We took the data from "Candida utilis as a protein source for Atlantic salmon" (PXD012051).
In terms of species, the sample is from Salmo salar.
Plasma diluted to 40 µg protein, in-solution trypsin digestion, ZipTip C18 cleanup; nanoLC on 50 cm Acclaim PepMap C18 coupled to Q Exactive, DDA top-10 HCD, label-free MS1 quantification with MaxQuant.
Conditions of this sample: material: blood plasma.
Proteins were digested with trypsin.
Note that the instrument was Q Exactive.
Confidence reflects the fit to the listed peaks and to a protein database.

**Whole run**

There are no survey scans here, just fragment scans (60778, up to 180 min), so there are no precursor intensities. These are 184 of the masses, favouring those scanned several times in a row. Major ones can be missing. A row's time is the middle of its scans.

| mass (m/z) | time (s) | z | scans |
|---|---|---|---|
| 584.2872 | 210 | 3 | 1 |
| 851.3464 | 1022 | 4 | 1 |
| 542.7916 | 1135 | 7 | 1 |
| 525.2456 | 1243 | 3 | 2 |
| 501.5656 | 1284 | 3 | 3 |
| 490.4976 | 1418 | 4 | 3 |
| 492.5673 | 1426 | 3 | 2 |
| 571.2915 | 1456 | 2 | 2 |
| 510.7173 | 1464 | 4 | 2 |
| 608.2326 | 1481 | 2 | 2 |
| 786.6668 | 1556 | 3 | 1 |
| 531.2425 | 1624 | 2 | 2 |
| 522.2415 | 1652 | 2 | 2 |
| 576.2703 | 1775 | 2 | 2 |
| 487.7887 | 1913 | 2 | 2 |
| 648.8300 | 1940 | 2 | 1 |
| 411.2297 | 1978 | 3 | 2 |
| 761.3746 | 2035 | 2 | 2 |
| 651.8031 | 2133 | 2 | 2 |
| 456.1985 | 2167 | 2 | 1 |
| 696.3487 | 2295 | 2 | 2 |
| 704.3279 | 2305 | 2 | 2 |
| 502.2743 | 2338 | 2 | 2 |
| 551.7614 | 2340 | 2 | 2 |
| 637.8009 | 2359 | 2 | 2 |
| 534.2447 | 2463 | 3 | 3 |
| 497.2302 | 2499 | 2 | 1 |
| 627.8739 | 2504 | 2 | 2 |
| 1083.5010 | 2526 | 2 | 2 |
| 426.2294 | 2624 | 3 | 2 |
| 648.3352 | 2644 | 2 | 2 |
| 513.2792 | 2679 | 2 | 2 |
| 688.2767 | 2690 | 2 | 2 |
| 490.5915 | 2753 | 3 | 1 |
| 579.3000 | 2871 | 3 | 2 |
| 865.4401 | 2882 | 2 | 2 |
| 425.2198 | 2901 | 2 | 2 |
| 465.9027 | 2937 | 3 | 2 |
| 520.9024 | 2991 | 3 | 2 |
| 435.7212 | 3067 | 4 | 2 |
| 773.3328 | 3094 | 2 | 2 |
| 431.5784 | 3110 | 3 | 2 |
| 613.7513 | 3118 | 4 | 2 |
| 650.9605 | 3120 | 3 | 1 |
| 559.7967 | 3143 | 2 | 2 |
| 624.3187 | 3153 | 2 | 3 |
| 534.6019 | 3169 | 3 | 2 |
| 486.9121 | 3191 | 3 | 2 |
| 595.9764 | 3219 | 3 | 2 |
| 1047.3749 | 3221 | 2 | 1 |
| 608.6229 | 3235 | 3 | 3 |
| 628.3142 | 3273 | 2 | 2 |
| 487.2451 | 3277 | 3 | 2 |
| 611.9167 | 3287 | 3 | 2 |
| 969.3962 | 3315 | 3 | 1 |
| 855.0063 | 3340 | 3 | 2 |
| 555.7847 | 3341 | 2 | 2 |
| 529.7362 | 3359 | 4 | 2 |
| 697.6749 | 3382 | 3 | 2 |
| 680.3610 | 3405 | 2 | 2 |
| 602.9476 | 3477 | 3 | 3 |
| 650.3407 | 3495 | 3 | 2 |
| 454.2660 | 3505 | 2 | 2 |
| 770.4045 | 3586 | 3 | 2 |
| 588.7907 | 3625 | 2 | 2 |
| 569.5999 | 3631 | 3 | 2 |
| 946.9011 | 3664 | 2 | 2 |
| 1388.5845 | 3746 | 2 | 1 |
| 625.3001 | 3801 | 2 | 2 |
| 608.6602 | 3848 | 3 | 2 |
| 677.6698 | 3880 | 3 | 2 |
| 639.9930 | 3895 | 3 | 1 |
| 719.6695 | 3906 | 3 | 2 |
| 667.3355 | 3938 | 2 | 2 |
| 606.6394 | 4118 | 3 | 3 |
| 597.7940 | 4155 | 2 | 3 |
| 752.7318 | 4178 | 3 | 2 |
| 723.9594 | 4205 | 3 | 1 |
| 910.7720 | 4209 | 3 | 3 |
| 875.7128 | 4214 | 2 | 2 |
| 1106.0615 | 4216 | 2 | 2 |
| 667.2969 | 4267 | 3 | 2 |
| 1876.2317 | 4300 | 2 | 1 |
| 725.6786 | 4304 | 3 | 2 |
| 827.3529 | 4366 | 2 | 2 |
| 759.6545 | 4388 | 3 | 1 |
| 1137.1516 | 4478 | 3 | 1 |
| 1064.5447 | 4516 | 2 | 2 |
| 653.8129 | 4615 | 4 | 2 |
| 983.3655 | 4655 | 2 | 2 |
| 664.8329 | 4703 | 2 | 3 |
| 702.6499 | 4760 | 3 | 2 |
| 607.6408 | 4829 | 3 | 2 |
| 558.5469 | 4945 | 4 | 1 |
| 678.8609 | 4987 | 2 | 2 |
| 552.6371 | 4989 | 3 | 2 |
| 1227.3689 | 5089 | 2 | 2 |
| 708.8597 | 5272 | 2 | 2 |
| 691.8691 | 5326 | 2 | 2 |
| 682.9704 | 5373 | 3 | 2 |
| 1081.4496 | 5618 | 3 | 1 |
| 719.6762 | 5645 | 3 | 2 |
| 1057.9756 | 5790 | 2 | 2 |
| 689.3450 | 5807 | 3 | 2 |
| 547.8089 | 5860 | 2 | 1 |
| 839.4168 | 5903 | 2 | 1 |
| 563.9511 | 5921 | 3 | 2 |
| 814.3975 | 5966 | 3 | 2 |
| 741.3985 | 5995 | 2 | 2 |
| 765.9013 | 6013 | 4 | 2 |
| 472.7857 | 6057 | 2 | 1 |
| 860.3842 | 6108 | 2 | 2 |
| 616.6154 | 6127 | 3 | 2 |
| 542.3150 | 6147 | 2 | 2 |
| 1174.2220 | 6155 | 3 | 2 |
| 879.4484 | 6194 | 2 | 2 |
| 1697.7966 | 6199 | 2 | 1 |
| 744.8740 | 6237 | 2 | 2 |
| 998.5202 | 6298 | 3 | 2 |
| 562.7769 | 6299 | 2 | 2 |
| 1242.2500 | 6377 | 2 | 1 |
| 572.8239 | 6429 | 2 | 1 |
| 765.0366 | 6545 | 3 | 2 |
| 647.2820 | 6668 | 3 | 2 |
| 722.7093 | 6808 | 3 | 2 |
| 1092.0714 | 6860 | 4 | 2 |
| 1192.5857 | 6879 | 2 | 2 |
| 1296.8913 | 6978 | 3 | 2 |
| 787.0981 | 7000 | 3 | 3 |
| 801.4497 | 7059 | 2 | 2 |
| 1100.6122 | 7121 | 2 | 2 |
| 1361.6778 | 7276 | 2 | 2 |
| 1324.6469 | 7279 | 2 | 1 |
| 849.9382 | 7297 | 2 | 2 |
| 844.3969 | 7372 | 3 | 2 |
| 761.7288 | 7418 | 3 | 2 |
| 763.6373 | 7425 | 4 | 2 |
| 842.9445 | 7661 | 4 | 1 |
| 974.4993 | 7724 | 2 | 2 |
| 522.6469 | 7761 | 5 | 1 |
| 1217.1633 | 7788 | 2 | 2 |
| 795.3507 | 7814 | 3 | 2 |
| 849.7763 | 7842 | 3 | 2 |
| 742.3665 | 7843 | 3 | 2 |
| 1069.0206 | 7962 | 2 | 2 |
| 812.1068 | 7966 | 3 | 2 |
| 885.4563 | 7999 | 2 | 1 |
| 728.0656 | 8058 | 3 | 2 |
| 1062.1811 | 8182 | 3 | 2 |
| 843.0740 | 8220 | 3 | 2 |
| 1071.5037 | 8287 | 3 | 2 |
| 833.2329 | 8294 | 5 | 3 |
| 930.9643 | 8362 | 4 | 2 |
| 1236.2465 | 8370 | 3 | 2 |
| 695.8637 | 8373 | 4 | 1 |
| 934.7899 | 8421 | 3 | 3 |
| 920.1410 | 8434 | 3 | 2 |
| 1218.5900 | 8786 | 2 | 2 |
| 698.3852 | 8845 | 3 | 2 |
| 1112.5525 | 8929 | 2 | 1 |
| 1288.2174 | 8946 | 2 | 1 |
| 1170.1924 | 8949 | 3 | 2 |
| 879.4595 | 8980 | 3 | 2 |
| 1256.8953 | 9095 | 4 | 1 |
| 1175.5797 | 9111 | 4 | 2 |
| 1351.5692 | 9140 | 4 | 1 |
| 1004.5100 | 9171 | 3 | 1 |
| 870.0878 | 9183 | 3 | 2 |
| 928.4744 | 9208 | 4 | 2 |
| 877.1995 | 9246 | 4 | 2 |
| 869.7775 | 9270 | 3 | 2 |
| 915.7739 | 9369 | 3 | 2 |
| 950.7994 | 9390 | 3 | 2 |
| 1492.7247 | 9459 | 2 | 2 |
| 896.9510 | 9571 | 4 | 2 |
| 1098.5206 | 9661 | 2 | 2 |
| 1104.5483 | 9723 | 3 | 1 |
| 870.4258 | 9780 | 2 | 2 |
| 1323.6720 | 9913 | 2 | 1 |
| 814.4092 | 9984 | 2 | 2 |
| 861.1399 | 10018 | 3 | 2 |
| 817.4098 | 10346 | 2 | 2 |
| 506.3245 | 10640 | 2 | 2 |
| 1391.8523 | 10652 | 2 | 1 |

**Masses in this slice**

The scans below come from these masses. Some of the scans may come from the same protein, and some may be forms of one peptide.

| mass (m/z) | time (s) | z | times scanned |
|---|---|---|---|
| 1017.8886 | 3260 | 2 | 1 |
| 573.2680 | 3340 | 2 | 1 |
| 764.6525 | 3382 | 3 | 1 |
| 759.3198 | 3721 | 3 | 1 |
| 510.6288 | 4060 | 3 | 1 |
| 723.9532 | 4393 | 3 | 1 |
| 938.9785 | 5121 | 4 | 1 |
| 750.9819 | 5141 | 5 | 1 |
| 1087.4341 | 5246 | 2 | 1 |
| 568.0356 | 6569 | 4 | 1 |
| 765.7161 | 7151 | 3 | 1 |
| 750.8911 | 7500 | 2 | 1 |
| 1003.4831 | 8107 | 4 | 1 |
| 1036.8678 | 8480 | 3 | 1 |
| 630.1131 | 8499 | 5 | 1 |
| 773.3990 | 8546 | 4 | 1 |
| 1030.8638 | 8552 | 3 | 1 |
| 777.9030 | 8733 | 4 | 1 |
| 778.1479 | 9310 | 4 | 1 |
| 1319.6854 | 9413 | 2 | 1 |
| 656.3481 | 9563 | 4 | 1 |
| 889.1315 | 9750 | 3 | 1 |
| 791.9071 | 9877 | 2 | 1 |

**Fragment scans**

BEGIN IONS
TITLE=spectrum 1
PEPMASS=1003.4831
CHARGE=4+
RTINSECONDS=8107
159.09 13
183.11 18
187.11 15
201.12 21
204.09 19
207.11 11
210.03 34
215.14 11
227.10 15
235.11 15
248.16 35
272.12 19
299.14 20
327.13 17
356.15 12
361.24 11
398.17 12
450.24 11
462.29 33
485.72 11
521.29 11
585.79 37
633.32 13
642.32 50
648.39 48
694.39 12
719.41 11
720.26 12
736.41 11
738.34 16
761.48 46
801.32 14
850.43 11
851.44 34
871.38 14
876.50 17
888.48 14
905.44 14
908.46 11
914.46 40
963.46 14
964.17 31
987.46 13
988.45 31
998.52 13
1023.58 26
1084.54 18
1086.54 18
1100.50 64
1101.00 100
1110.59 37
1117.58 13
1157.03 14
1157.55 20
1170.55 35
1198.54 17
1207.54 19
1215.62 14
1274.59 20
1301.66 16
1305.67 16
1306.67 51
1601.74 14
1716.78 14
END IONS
Call: ASGN[Deamidated]GEATLSVVTLYYALPEEKDSDC[Carbamidomethyl]ESFDLSVTLTK
How sure: leaning
Other candidates: ASGNGEATLSVVTLYYALPEEKDSDC[Carbamidomethyl]ESFDLSVTLTK picked at isotope +1 - doubtful
A deamidated peptide is hard to tell from a heavier isotope of the unmodified one.
Protein: Complement C3 (LOC106595495, A0A1S3QRL5)
Ions assigned, taking the likeliest candidate:
y2 248.16
y3 361.24
YYA internal 398.17
y4 462.29
y6 648.39
y7 761.48
b10-H2O 871.38
y8 876.50
y17^2 987.46
b11 988.45
y9 1023.58
y19^2 1100.50
y19^2+i 1101.00
y10 1110.59
y20^2 1157.03
b13-H2O 1170.55
b14 1301.66
y14 1601.74
y15 1716.78

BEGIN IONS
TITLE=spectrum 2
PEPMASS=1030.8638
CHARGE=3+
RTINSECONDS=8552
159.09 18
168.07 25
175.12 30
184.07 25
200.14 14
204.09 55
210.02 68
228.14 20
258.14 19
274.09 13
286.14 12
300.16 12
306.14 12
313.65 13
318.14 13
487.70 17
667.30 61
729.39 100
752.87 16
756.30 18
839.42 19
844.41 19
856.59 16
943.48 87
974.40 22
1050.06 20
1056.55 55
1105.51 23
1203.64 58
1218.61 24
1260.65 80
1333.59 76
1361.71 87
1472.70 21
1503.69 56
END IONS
Call: NSERDATMSILDIGLLTGFIVDTD[Dehydrated]DLKR
How sure: doubtful
Other candidates: NSERDATMSILDIGLLTGFIVDTDD[Dehydrated]LKR - doubtful
Too few site-determining ions to place the modification firmly.
Protein: Complement C3 (LOC106595495, A0A1S3QRL5), if the peptide is right
Ions assigned, taking the likeliest candidate:
y1 175.12
b2-H2O 184.07
y3-NH3^2 200.14
DIG internal 286.14
TGF internal 306.14
b9-H2O^2 487.70
b12^2 667.30
y6 729.39
y7 844.41
y8 943.48
b9-H2O 974.40
y9 1056.55
b10 1105.51
y10 1203.64
y11 1260.65
b12 1333.59
y12 1361.71
b14 1503.69

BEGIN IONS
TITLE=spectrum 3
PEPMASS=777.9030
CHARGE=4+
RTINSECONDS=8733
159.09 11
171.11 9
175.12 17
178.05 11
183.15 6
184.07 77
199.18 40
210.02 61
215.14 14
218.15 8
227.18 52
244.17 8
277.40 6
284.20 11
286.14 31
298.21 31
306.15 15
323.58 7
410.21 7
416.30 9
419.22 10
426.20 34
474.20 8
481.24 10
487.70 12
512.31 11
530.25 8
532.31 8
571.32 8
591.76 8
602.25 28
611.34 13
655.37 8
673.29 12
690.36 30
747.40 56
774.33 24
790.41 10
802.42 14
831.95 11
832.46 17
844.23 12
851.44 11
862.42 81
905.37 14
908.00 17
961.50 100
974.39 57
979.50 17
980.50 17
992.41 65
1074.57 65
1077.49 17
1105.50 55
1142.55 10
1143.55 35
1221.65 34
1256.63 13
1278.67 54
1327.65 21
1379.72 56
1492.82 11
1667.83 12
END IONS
Call: NSERDATMSILDIGLLTGFIVDTDDLKR
How sure: confident
Other candidates: -
Protein: Complement C3 (LOC106595495, A0A1S3QRL5)
Ions assigned:
IG internal 171.11
y1 175.12
b2-H2O 184.07
IL-CO internal 199.18
LT internal 215.14
IL internal 227.18
IGL internal 284.20
DIG internal 286.14
TGF internal 306.15
y3 416.30
y8^2 481.24
b9-H2O^2 487.70
b5 602.25
y10^2 611.34
b6 673.29
y12^2 690.36
y6 747.40
b7 774.33
y15^2 831.95
y15^2+i 832.46
y7 862.42
b8 905.37
y8 961.50
b9-H2O 974.39
b9 992.41
y9 1074.57
b10 1105.50
y10 1221.65
y11 1278.67
y12 1379.72
y13 1492.82

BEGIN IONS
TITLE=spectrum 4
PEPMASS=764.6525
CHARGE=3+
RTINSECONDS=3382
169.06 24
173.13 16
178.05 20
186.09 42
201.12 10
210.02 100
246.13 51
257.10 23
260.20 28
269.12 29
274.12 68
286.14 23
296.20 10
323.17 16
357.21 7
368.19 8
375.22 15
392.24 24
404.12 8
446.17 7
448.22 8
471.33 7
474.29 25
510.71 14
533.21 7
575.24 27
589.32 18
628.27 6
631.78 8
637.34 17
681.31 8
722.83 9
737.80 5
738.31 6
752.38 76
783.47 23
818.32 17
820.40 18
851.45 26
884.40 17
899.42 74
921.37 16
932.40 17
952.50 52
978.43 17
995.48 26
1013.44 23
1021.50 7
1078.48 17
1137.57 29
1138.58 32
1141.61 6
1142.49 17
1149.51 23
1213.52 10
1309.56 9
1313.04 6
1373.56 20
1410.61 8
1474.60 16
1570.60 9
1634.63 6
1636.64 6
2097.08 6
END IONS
Call: LC[Carbamidomethyl]LGDVC[Carbamidomethyl]TC[Carbamidomethyl]AEESC[Carbamidomethyl]SM[Oxidation]QKK
How sure: confident
Other candidates: -
Protein: Complement C3 (LOC106595495, A0A1S3QRL5)
Ions assigned:
a2 246.13
b2 274.12
y5 637.34
y12^2 737.80
y12^2+i 738.31
y7-CH4SO 820.40
y7 884.40
y8 1013.44
y9-CH4SO 1078.48
y9 1142.49
y10 1213.52
y11 1373.56
y12-CH4SO 1410.61
y12 1474.60
y13 1634.63

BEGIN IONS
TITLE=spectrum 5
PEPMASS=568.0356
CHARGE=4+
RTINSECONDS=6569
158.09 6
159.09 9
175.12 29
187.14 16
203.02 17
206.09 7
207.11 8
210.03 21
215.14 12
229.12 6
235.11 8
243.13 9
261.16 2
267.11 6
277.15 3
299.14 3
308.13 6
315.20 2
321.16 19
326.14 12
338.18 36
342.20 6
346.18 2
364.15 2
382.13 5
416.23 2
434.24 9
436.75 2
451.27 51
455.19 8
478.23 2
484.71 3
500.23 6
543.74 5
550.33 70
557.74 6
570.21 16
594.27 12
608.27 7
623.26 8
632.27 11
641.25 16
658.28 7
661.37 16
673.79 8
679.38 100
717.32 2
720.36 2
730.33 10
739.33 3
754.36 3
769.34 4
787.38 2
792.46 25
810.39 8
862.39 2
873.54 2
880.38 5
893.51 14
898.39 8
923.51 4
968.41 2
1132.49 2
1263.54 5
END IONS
Call: TSHEDAKESFMLTIEVLYR
How sure: confident
Other candidates: -
Protein: Complement C3 (LOC106595495, A0A1S3QRL5)
Ions assigned:
y1-NH3 158.09
y1 175.12
LT-CO internal 187.14
SF-CO internal 207.11
LT internal 215.14
EV internal 229.12
SF internal 235.11
IE internal 243.13
HE internal 267.11
LY internal 277.15
b3-H2O 308.13
y2-NH3 321.16
b3 326.14
y2 338.18
IEV internal 342.20
MLT internal 346.18
ESF internal 364.15
HED internal 382.13
y3-NH3 434.24
y3 451.27
b4 455.19
y4 550.33
b10-H2O^2 557.74
b5 570.21
b11-H2O^2 623.26
b11^2 632.27
b6 641.25
y5-H2O 661.37
y5 679.38
b13-H2O^2 730.33
b13^2 739.33
y6 792.46
b8-H2O 880.38
y7 893.51
b8 898.39
b10 1132.49
b11 1263.54

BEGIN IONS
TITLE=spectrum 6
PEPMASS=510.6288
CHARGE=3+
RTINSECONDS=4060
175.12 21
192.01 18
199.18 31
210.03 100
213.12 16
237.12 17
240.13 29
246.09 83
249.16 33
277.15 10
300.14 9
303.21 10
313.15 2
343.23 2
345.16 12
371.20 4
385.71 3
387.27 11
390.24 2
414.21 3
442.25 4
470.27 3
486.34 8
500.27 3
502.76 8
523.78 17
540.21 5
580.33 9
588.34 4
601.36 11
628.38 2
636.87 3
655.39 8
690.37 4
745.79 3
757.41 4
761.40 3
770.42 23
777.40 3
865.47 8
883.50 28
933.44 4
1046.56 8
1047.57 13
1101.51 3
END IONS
Call: GSLILYLDK[Carbamidomethyl]VSHK
How sure: leaning
Other candidates: -
Protein: Complement C3 (LOC106595495, A0A1S3QRL5), if the peptide is right
Ions assigned:
b3-H2O 240.13
y3 371.20
y6^2 385.71
y7^2 442.25
y4 470.27
y8^2 523.78
y9^2 580.33
y10^2 636.87
y5 655.39
y6 770.42
y7 883.50
y8 1046.56

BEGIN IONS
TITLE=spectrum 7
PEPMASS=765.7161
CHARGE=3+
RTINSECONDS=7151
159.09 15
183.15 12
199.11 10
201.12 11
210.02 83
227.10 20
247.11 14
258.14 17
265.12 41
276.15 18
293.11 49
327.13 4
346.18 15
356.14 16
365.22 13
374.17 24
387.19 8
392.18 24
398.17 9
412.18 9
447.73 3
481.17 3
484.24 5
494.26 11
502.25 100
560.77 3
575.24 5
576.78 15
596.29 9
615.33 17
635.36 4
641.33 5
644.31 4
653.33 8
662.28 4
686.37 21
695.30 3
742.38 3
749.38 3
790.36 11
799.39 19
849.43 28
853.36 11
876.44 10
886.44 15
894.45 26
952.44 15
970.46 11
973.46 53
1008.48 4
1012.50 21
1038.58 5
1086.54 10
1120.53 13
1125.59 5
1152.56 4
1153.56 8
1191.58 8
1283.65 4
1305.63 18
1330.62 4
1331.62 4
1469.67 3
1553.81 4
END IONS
Call: ASGN[Ammonia-loss]GEATLSVVTLYYALPEEK
How sure: doubtful
Other candidates: -
Protein: Complement C3 (LOC106595495, A0A1S3QRL5), if the peptide is right
Ions assigned:
y2-H2O 258.14
y2 276.15
y3-H2O 387.19
YYA internal 398.17
b6-H2O 481.17
y4-H2O 484.24
y4 502.25
y5 615.33
y6 686.37
y7 849.43
b10-H2O 853.36
b11-H2O 952.44
b11 970.46
y8 1012.50
y9 1125.59
b13-H2O 1152.56
b14 1283.65

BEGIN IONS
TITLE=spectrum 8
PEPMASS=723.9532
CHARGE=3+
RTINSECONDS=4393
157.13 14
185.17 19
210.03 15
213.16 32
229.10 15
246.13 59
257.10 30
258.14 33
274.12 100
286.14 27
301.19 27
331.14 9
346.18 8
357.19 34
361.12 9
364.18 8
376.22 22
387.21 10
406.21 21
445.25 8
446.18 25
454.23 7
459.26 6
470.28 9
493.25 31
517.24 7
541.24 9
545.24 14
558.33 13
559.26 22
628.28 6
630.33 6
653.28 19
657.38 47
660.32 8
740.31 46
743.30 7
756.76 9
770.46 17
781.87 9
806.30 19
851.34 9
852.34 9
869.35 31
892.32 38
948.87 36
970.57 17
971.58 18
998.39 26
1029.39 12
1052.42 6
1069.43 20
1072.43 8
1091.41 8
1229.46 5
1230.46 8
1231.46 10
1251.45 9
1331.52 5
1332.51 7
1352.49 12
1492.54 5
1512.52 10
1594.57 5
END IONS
Relative to scan 4, this peptide measures about 122.10 Da lighter. The peaks in common include scan 4's b2. Shifted by that mass: that scan's y10 to 1091.41 (y9 here), y11 to 1251.45 (y10 here), y12 to 1352.49 (y11 here), y13 to 1512.52 (y12 here).
Call: LC[Carbamidomethyl]LGDVC[Carbamidomethyl]TC[Carbamidomethyl]AEESC[Carbamidomethyl]SMQK with a sodium ion in place of a proton (+21.982 Da) (unlocalised)
How sure: fairly confident
Other candidates: -
Protein: Complement C3 (LOC106595495, A0A1S3QRL5)
Ions assigned:
a2 246.13
y2-NH3 258.14
b2 274.12
LGD internal 286.14
C[Carbamidomethyl]LG internal 331.14
b3 387.21
y3 406.21
y4 493.25
b5-H2O 541.24
b5 559.26
y5 653.28
y6 740.31
y12^2 756.76
y13^2 806.30
y7-H2O 851.34
y7 869.35
y15^2 892.32
y16^2 948.87
y9 1091.41
y10 1251.45
y11 1352.49
y12 1512.52
y13-NH3 1594.57

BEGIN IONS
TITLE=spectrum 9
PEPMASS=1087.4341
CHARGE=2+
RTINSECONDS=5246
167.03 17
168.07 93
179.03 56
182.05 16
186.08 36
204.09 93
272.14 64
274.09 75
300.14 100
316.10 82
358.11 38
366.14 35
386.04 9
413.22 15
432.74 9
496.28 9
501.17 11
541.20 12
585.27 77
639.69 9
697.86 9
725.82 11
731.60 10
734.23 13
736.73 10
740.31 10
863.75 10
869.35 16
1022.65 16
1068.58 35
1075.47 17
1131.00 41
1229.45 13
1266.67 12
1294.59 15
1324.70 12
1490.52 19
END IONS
Call: [Delta:H(2)C(2)]-LC[Carbamidomethyl]LGDVC[Carbamidomethyl]TC[Carbamidomethyl]AEESC[Carbamidomethyl]SMQK
How sure: tentative
Other candidates: -
Protein: Complement C3 (LOC106595495, A0A1S3QRL5), if the peptide is right
Ions assigned:
a2 272.14
b2 300.14
b3 413.22
b5 585.27
y6 740.31
y7 869.35
y10 1229.45
y12 1490.52

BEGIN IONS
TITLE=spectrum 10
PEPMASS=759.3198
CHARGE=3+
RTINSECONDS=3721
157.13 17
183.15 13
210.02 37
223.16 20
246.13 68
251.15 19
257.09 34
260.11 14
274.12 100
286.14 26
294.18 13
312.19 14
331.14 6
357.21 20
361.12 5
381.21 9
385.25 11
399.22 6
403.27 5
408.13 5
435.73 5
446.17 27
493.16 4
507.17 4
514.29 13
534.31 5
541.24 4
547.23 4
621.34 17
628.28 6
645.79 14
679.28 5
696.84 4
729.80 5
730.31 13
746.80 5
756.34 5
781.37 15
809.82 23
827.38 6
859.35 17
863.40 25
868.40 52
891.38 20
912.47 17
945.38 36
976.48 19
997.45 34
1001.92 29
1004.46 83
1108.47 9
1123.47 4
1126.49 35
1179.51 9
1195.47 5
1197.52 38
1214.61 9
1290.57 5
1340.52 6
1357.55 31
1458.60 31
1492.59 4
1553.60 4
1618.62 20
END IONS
Compared with scan 4, this peptide measures about 16.00 Da lighter. Shared peaks include that scan's b2. Shifted by that mass: scan 4's y5 to 621.34, y7 to 868.40, y8 to 997.45, y9 to 1126.49, y10 to 1197.52.
Call: LC[Carbamidomethyl]LGDVC[Carbamidomethyl]TC[Carbamidomethyl]AEESC[Carbamidomethyl]SMQKK
How sure: confident
Other candidates: -
Protein: Complement C3 (LOC106595495, A0A1S3QRL5)
Ions assigned:
a2 246.13
VC[Carbamidomethyl] internal 260.11
b2 274.12
LGD internal 286.14
C[Carbamidomethyl]LG internal 331.14
C[Carbamidomethyl]AE internal 361.12
y3-H2O 385.25
y3 403.27
C[Carbamidomethyl]LGD internal 446.17
C[Carbamidomethyl]TC[Carbamidomethyl]A internal 493.16
C[Carbamidomethyl]SMQ internal 507.17
y4 534.31
b5-H2O 541.24
y5 621.34
y11^2 679.28
y12^2 729.80
y6 781.37
y13^2 809.82
y14^2 859.35
y7 868.40
y16^2 945.38
y8 997.45
y17^2 1001.92
y9-H2O 1108.47
y9 1126.49
y10-H2O 1179.51
y10 1197.52
y11-NH3 1340.52
y11 1357.55
y12 1458.60
y13 1618.62

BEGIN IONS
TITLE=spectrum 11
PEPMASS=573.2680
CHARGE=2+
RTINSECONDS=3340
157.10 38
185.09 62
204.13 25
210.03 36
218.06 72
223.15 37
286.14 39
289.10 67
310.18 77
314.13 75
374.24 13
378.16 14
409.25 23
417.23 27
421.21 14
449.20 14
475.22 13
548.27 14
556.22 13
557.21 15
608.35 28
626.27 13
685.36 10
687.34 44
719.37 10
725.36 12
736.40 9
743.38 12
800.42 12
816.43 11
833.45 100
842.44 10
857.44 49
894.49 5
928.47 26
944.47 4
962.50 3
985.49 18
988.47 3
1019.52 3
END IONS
Call: C[Carbamidomethyl]GAGLDYVYK
How sure: confident
Other candidates: -
Protein: Complement C3 (LOC106595495, A0A1S3QRL5)
Ions assigned:
b2 218.06
GLD internal 286.14
b3 289.10
y2 310.18
DYV internal 378.16
y3 409.25
GLDY internal 449.20
b6-H2O 556.22
y5 687.34
y6 800.42
y7 857.44
y8 928.47
y9 985.49

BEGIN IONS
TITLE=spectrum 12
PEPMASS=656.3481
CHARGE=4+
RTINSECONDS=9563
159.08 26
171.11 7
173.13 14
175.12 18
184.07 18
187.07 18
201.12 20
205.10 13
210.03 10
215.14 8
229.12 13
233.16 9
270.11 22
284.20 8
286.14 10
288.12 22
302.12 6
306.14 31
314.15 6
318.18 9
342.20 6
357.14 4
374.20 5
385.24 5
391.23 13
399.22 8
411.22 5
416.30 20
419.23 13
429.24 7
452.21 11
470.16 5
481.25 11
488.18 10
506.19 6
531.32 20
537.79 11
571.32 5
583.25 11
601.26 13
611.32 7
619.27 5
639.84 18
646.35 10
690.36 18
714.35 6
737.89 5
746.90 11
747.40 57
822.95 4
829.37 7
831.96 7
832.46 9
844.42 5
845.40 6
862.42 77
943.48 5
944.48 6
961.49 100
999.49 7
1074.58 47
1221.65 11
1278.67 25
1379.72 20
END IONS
Compared with scan 3, the neutral mass is about 486.22 Da lighter. The peaks in common include that scan's y8, y8^2, y9, y10, y11, y12, y12^2 and y15^2. Shifted by that mass: that scan's b6 to 187.07 (b2 here), b7 to 288.12 (b3 here), b9 to 506.19 (b5 here), b10 to 619.27 (b6 here).
Call: DATMSILDIGLLTGFIVDTDDLKR
How sure: confident
Other candidates: -
Protein: Complement C3 (LOC106595495, A0A1S3QRL5)
Ions assigned:
a2 159.08
IG internal 171.11
SI-CO internal 173.13
y1 175.12
b2 187.07
SI internal 201.12
GF internal 205.10
LT internal 215.14
LD internal 229.12
b3-H2O 270.11
IGL internal 284.20
DIG internal 286.14
b3 288.12
TGF internal 306.14
GFI internal 318.18
ILD internal 342.20
y6^2 374.20
GLLT internal 385.24
LDIG internal 399.22
y3 416.30
LTGF internal 419.23
SILD internal 429.24
y8^2 481.25
b5-H2O 488.18
b5 506.19
y4 531.32
y9^2 537.79
b6-H2O 601.26
y10^2 611.32
b6 619.27
y11^2 639.84
y5 646.35
y12^2 690.36
b7-H2O 714.35
y13-H2O^2 737.89
y13^2 746.90
y6 747.40
y15-H2O^2 822.95
b8-H2O 829.37
y15^2 831.96
y15^2+i 832.46
y7-H2O 844.42
y7-NH3 845.40
y7 862.42
y8-H2O 943.48
y8-H2O+i 944.48
y8 961.49
b10-H2O 999.49
y9 1074.58
y10 1221.65
y11 1278.67
y12 1379.72

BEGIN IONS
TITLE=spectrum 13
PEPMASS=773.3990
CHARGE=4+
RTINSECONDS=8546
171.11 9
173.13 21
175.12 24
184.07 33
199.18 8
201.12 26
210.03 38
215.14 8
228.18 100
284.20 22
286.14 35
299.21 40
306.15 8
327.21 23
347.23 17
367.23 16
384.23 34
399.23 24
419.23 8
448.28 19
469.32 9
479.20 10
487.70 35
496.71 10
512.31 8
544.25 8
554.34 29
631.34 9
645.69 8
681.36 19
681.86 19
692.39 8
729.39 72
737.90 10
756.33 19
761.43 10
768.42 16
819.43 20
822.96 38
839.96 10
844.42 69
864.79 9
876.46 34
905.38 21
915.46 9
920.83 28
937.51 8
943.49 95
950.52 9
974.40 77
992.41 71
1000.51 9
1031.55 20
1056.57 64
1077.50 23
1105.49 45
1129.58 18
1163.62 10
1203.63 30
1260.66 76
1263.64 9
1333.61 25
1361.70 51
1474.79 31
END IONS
Call: NSERDATMSILDIGLLTGFIVDTD[Dehydrated]DLKR
How sure: tentative
Other candidates: NSERDATMSILDIGLLTGFIVDTDD[Dehydrated]LKR - tentative; NSERDATMSILDIGLLTGFIVDT[Dehydrated]DDLKR - doubtful
Too few site-determining ions to place the modification firmly.
Protein: Complement C3 (LOC106595495, A0A1S3QRL5)
Ions assigned, taking the likeliest candidate:
IG internal 171.11
SI-CO internal 173.13
y1 175.12
b2-H2O 184.07
SI internal 201.12
LT internal 215.14
IGL internal 284.20
DIG internal 286.14
TGF internal 306.15
LDIG internal 399.23
b9-H2O^2 487.70
b9^2 496.71
b10-H2O^2 544.25
y12^2 681.36
y12^2+i 681.86
y6 729.39
y13^2 737.90
b7-H2O 756.33
y15^2 822.96
y7 844.42
b8 905.38
y25^3 920.83
y8 943.49
b9-H2O 974.40
b9 992.41
y9 1056.57
a10 1077.50
b10 1105.49
y10 1203.63
y11 1260.66
b12 1333.61
y12 1361.70
y13 1474.79

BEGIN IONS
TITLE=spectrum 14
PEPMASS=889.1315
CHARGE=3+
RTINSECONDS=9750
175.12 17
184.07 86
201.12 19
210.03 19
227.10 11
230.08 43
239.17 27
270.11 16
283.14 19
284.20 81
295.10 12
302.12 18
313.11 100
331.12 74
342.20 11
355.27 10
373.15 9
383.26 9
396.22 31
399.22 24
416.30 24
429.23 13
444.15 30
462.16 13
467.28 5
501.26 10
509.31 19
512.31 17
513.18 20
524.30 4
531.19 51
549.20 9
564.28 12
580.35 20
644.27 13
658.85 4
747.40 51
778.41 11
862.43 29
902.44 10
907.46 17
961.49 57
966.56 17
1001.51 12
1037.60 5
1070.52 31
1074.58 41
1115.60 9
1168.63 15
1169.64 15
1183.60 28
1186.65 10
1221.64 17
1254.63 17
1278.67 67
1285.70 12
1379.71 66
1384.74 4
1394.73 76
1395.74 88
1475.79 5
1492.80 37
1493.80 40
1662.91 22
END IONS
Against scan 12, this peptide measures about 43.01 Da heavier. Shared peaks include that scan's y3, y6, y7, y8, y9, y10, y11 and y12. Moved by the same mass: that scan's b2 to 230.08, b3 to 331.12, b5 to 549.20.
Call: [Carbamyl]-DATMSILDIGLLTGFIVDTDDLKR
How sure: fairly confident
Other candidates: -
Protein: Complement C3 (LOC106595495, A0A1S3QRL5)
Ions assigned:
y1 175.12
SI internal 201.12
b2 230.08
IGL internal 284.20
b3-H2O 313.11
b3 331.12
ILD internal 342.20
LDIG internal 399.22
y3 416.30
SILD internal 429.23
b4-H2O 444.15
b4 462.16
b5-H2O 531.19
b5 549.20
b6-H2O 644.27
y6 747.40
y7 862.43
y8 961.49
y9 1074.58
y10 1221.64
y11 1278.67
y12 1379.71
y13 1492.80
y13+i 1493.80
y15 1662.91

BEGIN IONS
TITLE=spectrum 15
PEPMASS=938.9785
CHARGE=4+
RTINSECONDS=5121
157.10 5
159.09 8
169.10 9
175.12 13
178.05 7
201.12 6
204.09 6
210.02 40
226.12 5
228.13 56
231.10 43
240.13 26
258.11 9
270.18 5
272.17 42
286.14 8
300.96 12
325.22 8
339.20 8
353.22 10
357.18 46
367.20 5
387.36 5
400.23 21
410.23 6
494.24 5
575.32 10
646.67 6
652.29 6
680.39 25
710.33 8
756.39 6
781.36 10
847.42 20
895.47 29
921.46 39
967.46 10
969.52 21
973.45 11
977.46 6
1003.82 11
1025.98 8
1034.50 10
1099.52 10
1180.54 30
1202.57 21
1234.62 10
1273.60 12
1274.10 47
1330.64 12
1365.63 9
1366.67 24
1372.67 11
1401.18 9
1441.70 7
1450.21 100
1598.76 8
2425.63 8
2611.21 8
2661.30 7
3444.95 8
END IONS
Call: VQEVGVLQPAAISVYEYYNQKHC[Carbamidomethyl]VKFYHPQR picked at isotope +2
How sure: fairly confident
Other candidates: -
Protein: Complement C3 (LOC106595495, A0A1S3QRL5)
Ions assigned:
y1 175.12
b2 228.13
PAA internal 240.13
GVL internal 270.18
EVG internal 286.14
LQP internal 339.20
PAAI internal 353.22
b3 357.18
y3 400.23
y6 847.42
y15-NH3^2 1025.98
y15^2 1034.50
y17^2 1180.54
y9 1234.62
y19^2 1273.60
y19^2+i 1274.10
b23-NH3^2 1330.64
y22^2 1401.18

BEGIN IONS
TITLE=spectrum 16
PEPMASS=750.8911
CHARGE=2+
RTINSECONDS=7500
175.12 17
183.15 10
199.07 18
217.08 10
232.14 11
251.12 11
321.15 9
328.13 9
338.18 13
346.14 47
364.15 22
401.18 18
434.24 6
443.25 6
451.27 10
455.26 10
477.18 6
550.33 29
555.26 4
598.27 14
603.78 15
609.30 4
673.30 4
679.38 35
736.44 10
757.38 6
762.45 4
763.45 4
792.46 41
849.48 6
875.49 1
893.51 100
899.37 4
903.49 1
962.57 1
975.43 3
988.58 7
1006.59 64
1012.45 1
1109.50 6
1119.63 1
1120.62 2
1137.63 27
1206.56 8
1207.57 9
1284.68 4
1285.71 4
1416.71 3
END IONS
Compared with scan 5, the neutral mass is about 768.35 Da lighter. Recurring here: that scan's y1, y2, y3, y4, y5, y6 and y7. Moved by the same mass: that scan's b10 to 364.15 (b3 here).
Call: ESFMLTIEVLYR
How sure: confident
Other candidates: -
Protein: Complement C3 (LOC106595495, A0A1S3QRL5)
Ions assigned:
y1 175.12
b2-H2O 199.07
b2 217.08
y2-NH3 321.15
y2 338.18
b3-H2O 346.14
b3 364.15
y3-NH3 434.24
TIEV internal 443.25
y3 451.27
b4-H2O 477.18
y4 550.33
y5 679.38
y6 792.46
y7 893.51
y8-H2O 988.58
y8 1006.59
y9-H2O 1119.63
y9 1137.63

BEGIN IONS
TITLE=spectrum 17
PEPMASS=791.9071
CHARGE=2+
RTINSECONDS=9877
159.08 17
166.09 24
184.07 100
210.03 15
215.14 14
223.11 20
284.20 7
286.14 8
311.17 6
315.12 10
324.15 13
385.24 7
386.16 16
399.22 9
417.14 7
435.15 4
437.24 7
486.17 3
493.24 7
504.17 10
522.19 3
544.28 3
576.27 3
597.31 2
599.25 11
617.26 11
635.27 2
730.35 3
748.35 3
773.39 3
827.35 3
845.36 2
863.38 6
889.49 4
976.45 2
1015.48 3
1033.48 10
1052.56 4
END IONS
Call: DATM[Oxidation]SILDIGLLTGF
How sure: confident
Other candidates: -
Protein: Complement C3 (LOC106595495, A0A1S3QRL5)
Ions assigned:
a2 159.08
y1 166.09
y2 223.11
IGL internal 284.20
DIG internal 286.14
y3 324.15
GLLT internal 385.24
LDIG internal 399.22
b4-H2O 417.14
b4 435.15
y4 437.24
b5-H2O 504.17
b5 522.19
b6-H2O 617.26
b6 635.27
b7-H2O 730.35
b7 748.35
b8-H2O 845.36
b8 863.38
b10-H2O 1015.48
b10 1033.48

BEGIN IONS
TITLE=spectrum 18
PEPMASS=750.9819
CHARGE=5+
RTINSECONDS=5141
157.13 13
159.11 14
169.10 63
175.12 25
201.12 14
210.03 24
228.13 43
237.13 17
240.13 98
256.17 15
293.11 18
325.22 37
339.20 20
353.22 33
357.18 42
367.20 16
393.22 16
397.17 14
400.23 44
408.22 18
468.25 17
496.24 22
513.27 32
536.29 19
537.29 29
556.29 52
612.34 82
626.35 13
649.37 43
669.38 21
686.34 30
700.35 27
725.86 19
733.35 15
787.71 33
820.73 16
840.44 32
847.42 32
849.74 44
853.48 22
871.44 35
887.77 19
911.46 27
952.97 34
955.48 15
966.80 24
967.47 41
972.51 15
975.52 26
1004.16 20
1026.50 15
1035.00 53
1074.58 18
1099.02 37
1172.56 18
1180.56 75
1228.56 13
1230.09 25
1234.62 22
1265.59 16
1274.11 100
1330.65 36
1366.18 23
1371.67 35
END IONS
Call: VQEVGVLQPAAISVYEYYNQKHC[Carbamidomethyl]VKFYHPQR
How sure: confident
Other candidates: -
Protein: Complement C3 (LOC106595495, A0A1S3QRL5)
Ions assigned:
PA internal 169.10
y1 175.12
IS internal 201.12
b2 228.13
PAA internal 240.13
VGV internal 256.17
YE internal 293.11
LQP internal 339.20
PAAI internal 353.22
b3 357.18
y3 400.23
b5-NH3 496.24
b5 513.27
y4 537.29
b6 612.34
y10^2 686.34
y5 700.35
y6 847.42
b8 853.48
y13^2 871.44
y14^2 952.97
y23^3 966.80
y7 975.52
y8 1074.58
y16^2 1099.02
y17^2 1180.56
y18^2 1230.09
y9 1234.62
b23-NH3^2 1330.65
y10 1371.67

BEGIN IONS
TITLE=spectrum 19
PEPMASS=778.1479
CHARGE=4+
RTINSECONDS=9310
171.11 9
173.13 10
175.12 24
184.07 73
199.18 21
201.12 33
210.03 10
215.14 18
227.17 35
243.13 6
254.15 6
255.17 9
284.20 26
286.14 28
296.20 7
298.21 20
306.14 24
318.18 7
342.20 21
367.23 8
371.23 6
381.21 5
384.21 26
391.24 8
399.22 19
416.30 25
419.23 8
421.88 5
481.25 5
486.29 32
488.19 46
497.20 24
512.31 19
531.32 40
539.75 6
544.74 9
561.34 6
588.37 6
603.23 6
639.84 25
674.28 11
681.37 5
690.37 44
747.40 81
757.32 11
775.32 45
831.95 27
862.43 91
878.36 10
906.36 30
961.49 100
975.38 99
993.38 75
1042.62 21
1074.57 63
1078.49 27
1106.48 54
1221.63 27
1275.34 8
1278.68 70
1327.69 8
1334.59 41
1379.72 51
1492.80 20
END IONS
Compared with scan 3, the neutral mass is about 0.98 Da heavier. Shared peaks include that scan's y8^2, y9, y10, y11, y12, y12^2, y13 and y15^2. Moved by the same mass: that scan's b5 to 603.23, b6 to 674.28, b7 to 775.32, b8 to 906.36, b9 to 993.38.
Call: N[Deamidated]SERDATMSILDIGLLTGFIVDTDDLKR
How sure: fairly confident
Other candidates: -
Protein: Complement C3 (LOC106595495, A0A1S3QRL5)
Ions assigned:
IG internal 171.11
SI-CO internal 173.13
y1 175.12
IL-CO internal 199.18
SI internal 201.12
LT internal 215.14
IL internal 227.17
IGL internal 284.20
DIG internal 286.14
TGF internal 306.14
GFI internal 318.18
ILD internal 342.20
LDIG internal 399.22
y3 416.30
LTGF internal 419.23
y8^2 481.25
b9-H2O^2 488.19
b9^2 497.20
y4 531.32
b10-H2O^2 544.74
b5 603.23
y11^2 639.84
b6 674.28
y12^2 690.37
y6 747.40
b7-H2O 757.32
b7 775.32
y15^2 831.95
y7 862.43
a8 878.36
b8 906.36
y8 961.49
b9-H2O 975.38
b9 993.38
y9 1074.57
b10 1106.48
y10 1221.63
y11 1278.68
b12 1334.59
y12 1379.72
y13 1492.80

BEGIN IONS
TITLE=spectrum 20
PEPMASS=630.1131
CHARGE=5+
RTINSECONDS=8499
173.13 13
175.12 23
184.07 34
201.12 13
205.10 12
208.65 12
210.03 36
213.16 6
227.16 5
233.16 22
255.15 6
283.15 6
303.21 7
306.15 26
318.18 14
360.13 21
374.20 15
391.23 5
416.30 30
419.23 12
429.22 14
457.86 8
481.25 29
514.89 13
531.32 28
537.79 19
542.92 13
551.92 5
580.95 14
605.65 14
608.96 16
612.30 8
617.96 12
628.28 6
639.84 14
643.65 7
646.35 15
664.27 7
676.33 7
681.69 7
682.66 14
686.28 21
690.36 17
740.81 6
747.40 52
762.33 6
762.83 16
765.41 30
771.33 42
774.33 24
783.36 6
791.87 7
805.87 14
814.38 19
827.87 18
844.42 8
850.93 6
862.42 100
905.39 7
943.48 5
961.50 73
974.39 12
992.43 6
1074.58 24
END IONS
Compared with scan 3, the neutral mass is about 37.95 Da heavier. Shared peaks include scan 3's y1, y3, y6, y7, y8, y8^2, y9 and y12^2.
Call: NSERDATMSILDIGLLTGFIVDTDDLKR, carrying a calcium ion in place of two protons (+37.947 Da) at an undetermined site
How sure: fairly confident
Other candidates: -
Protein: Complement C3 (LOC106595495, A0A1S3QRL5)
Ions assigned:
SI-CO internal 173.13
y1 175.12
b2-H2O 184.07
SI internal 201.12
GF internal 205.10
y3^2 208.65
IV internal 213.16
y2 303.21
TGF internal 306.15
GFI internal 318.18
y6^2 374.20
y3 416.30
LTGF internal 419.23
y8^2 481.25
y4 531.32
y9^2 537.79
y11^2 639.84
y17^3 643.65
y5 646.35
b12^2 686.28
y12^2 690.36
y6 747.40
b14-H2O^2 762.33
b14-NH3^2 762.83
b14^2 771.33
b7 774.33
b15^2 827.87
y7-H2O 844.42
y7 862.42
y8-H2O 943.48
y8 961.50
b9-H2O 974.39
y9 1074.58

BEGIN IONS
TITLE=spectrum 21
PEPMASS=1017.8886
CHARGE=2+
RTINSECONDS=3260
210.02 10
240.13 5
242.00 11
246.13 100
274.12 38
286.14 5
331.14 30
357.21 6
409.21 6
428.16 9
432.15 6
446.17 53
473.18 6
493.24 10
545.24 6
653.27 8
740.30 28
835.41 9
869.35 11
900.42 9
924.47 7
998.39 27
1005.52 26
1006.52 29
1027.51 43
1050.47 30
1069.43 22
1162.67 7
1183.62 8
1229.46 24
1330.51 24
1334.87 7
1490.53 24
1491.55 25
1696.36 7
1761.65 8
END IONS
Relative to scan 8, this peptide measures about 135.08 Da lighter. Shared peaks include that scan's y4, y5, y6 and y7.
Call: C[Carbamidomethyl]LGDVC[Carbamidomethyl]TC[Carbamidomethyl]AEESC[Carbamidomethyl]SMQK
How sure: confident
Other candidates: -
Protein: Complement C3 (LOC106595495, A0A1S3QRL5)
Ions assigned:
a2 246.13
b2 274.12
LGD internal 286.14
b3 331.14
b4-H2O 428.16
GDVC[Carbamidomethyl] internal 432.15
b4 446.17
y4 493.24
b5 545.24
y5 653.27
y6 740.30
y7 869.35
y8 998.39
y9 1069.43
y10 1229.46
y11 1330.51
y12 1490.53
y15 1761.65

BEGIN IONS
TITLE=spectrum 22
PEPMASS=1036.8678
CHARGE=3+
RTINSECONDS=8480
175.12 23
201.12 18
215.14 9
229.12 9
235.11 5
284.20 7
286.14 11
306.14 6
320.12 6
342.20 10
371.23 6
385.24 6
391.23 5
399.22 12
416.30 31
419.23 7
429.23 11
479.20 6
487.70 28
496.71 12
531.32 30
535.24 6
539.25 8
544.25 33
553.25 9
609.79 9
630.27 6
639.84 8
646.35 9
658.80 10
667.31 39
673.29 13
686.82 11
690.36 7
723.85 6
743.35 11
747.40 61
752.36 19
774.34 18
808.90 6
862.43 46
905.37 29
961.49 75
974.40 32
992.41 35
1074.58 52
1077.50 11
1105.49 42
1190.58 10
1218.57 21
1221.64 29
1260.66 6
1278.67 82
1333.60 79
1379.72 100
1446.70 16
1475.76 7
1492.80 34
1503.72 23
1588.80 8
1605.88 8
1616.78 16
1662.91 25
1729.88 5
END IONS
Same neutral mass as scan 3, at another charge, but 4 min earlier. Recurring here: that scan's y7, y8, y9, y10, y11, y12, y12^2 and y13.
Call: NSERDATMSILDIGLLTGFIVDTDDLKR
How sure: confident
Other candidates: -
Protein: Complement C3 (LOC106595495, A0A1S3QRL5)
Ions assigned:
y1 175.12
SI internal 201.12
LT internal 215.14
LD internal 229.12
IGL internal 284.20
DIG internal 286.14
TGF internal 306.14
TMS internal 320.12
ILD internal 342.20
GLLT internal 385.24
LDIG internal 399.22
y3 416.30
LTGF internal 419.23
SILD internal 429.23
b9-H2O^2 487.70
b9^2 496.71
y4 531.32
b10-H2O^2 544.25
b10^2 553.25
b11^2 609.79
y11^2 639.84
y5 646.35
b12-NH3^2 658.80
b12^2 667.31
b6 673.29
y12^2 690.36
b13^2 723.85
b14-H2O^2 743.35
y6 747.40
b14^2 752.36
b7 774.34
b15^2 808.90
y7 862.43
b8 905.37
y8 961.49
b9-H2O 974.40
b9 992.41
y9 1074.58
a10 1077.50
b10 1105.49
a11 1190.58
b11 1218.57
y10 1221.64
y11-H2O 1260.66
y11 1278.67
b12 1333.60
y12 1379.72
b13 1446.70
y13 1492.80
b14 1503.72
a15 1588.80
y14 1605.88
b15 1616.78
y15 1662.91
b16 1729.88

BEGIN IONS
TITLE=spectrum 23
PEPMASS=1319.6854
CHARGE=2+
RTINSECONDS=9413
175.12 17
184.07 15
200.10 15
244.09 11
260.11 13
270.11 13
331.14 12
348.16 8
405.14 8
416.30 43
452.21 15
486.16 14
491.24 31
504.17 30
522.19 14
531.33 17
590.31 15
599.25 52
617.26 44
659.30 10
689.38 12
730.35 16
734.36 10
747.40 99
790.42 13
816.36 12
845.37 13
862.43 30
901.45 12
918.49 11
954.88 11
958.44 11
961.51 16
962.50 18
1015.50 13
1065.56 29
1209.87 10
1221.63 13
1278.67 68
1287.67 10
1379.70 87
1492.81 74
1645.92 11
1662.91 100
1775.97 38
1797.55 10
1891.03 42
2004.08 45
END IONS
Relative to scan 12, the neutral mass is about 15.99 Da heavier. Shared peaks include scan 12's y3, y4, y6, y7, y8, y10, y11 and y12. Moved by the same mass: that scan's b5 to 522.19.
Call: DATM[Oxidation]SILDIGLLTGFIVDTDDLKR
How sure: confident
Other candidates: -
Protein: Complement C3 (LOC106595495, A0A1S3QRL5)
Ions assigned:
y1 175.12
b3-H2O 270.11
y3 416.30
b5-H2O 504.17
b5 522.19
y4 531.33
b6-H2O 617.26
b7-H2O 730.35
y6 747.40
b8-H2O 845.37
y7 862.43
b9-H2O 958.44
y8 961.51
y8+i 962.50
y10 1221.63
y11 1278.67
y12 1379.70
y13 1492.81
y15 1662.91
y16 1775.97
y17 1891.03
y18 2004.08

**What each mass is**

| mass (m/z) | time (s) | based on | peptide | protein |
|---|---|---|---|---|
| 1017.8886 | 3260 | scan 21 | C[Carbamidomethyl]LGDVC[Carbamidomethyl]TC[Carbamidomethyl]AEESC[Carbamidomethyl]SMQK | Complement C3 (A0A1S3QRL5) |
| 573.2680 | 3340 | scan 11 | C[Carbamidomethyl]GAGLDYVYK | Complement C3 (A0A1S3QRL5) |
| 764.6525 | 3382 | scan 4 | LC[Carbamidomethyl]LGDVC[Carbamidomethyl]TC[Carbamidomethyl]AEESC[Carbamidomethyl]SM[Oxidation]QKK | Complement C3 (A0A1S3QRL5) |
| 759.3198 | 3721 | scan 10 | LC[Carbamidomethyl]LGDVC[Carbamidomethyl]TC[Carbamidomethyl]AEESC[Carbamidomethyl]SMQKK | Complement C3 (A0A1S3QRL5) |
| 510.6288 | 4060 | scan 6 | GSLILYLDK[Carbamidomethyl]VSHK (uncertain) | Complement C3 (A0A1S3QRL5), if the peptide is right |
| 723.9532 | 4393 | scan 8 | LC[Carbamidomethyl]LGDVC[Carbamidomethyl]TC[Carbamidomethyl]AEESC[Carbamidomethyl]SMQK with a sodium ion in place of a proton (+21.982 Da) (unlocalised) | Complement C3 (A0A1S3QRL5) |
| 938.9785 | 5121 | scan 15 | VQEVGVLQPAAISVYEYYNQKHC[Carbamidomethyl]VKFYHPQR picked at isotope +2 | Complement C3 (A0A1S3QRL5) |
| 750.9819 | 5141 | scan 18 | VQEVGVLQPAAISVYEYYNQKHC[Carbamidomethyl]VKFYHPQR | Complement C3 (A0A1S3QRL5) |
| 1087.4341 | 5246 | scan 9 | [Delta:H(2)C(2)]-LC[Carbamidomethyl]LGDVC[Carbamidomethyl]TC[Carbamidomethyl]AEESC[Carbamidomethyl]SMQK (only a guess) | Complement C3 (A0A1S3QRL5), if the peptide is right |
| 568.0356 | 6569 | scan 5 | TSHEDAKESFMLTIEVLYR | Complement C3 (A0A1S3QRL5) |
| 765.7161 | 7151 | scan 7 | ASGN[Ammonia-loss]GEATLSVVTLYYALPEEK (only a guess) | Complement C3 (A0A1S3QRL5), if the peptide is right |
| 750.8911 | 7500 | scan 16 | ESFMLTIEVLYR | Complement C3 (A0A1S3QRL5) |
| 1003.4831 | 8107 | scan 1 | ASGN[Deamidated]GEATLSVVTLYYALPEEKDSDC[Carbamidomethyl]ESFDLSVTLTK (uncertain) | Complement C3 (A0A1S3QRL5) |
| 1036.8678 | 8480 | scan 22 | NSERDATMSILDIGLLTGFIVDTDDLKR | Complement C3 (A0A1S3QRL5) |
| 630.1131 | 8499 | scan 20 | NSERDATMSILDIGLLTGFIVDTDDLKR, carrying a calcium ion in place of two protons (+37.947 Da) at an undetermined site | Complement C3 (A0A1S3QRL5) |
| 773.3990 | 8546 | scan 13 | NSERDATMSILDIGLLTGFIVDTD[Dehydrated]DLKR (site uncertain) | Complement C3 (A0A1S3QRL5) |
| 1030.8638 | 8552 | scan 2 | NSERDATMSILDIGLLTGFIVDTD[Dehydrated]DLKR (only a guess) | Complement C3 (A0A1S3QRL5), if the peptide is right |
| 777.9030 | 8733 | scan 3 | NSERDATMSILDIGLLTGFIVDTDDLKR | Complement C3 (A0A1S3QRL5) |
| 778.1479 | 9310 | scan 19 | N[Deamidated]SERDATMSILDIGLLTGFIVDTDDLKR | Complement C3 (A0A1S3QRL5) |
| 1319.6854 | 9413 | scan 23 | DATM[Oxidation]SILDIGLLTGFIVDTDDLKR | Complement C3 (A0A1S3QRL5) |
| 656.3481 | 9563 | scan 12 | DATMSILDIGLLTGFIVDTDDLKR | Complement C3 (A0A1S3QRL5) |
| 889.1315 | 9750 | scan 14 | [Carbamyl]-DATMSILDIGLLTGFIVDTDDLKR | Complement C3 (A0A1S3QRL5) |
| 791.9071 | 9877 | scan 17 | DATM[Oxidation]SILDIGLLTGF | Complement C3 (A0A1S3QRL5) |

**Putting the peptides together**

- Scans 1, 3, 4, 5, 8, 10, 11, 12, 13, 14, 15, 16, 17, 18, 19, 20, 21, 22 and 23: 11 peptides of Complement C3 (LOC106595495, A0A1S3QRL5). These scans cover residues 1334-1370, 1374-1420, 1466-1496, 1504-1522 and 1534-1543 of its 1664 residues. Scans 2, 6, 7 and 9 may belong here too.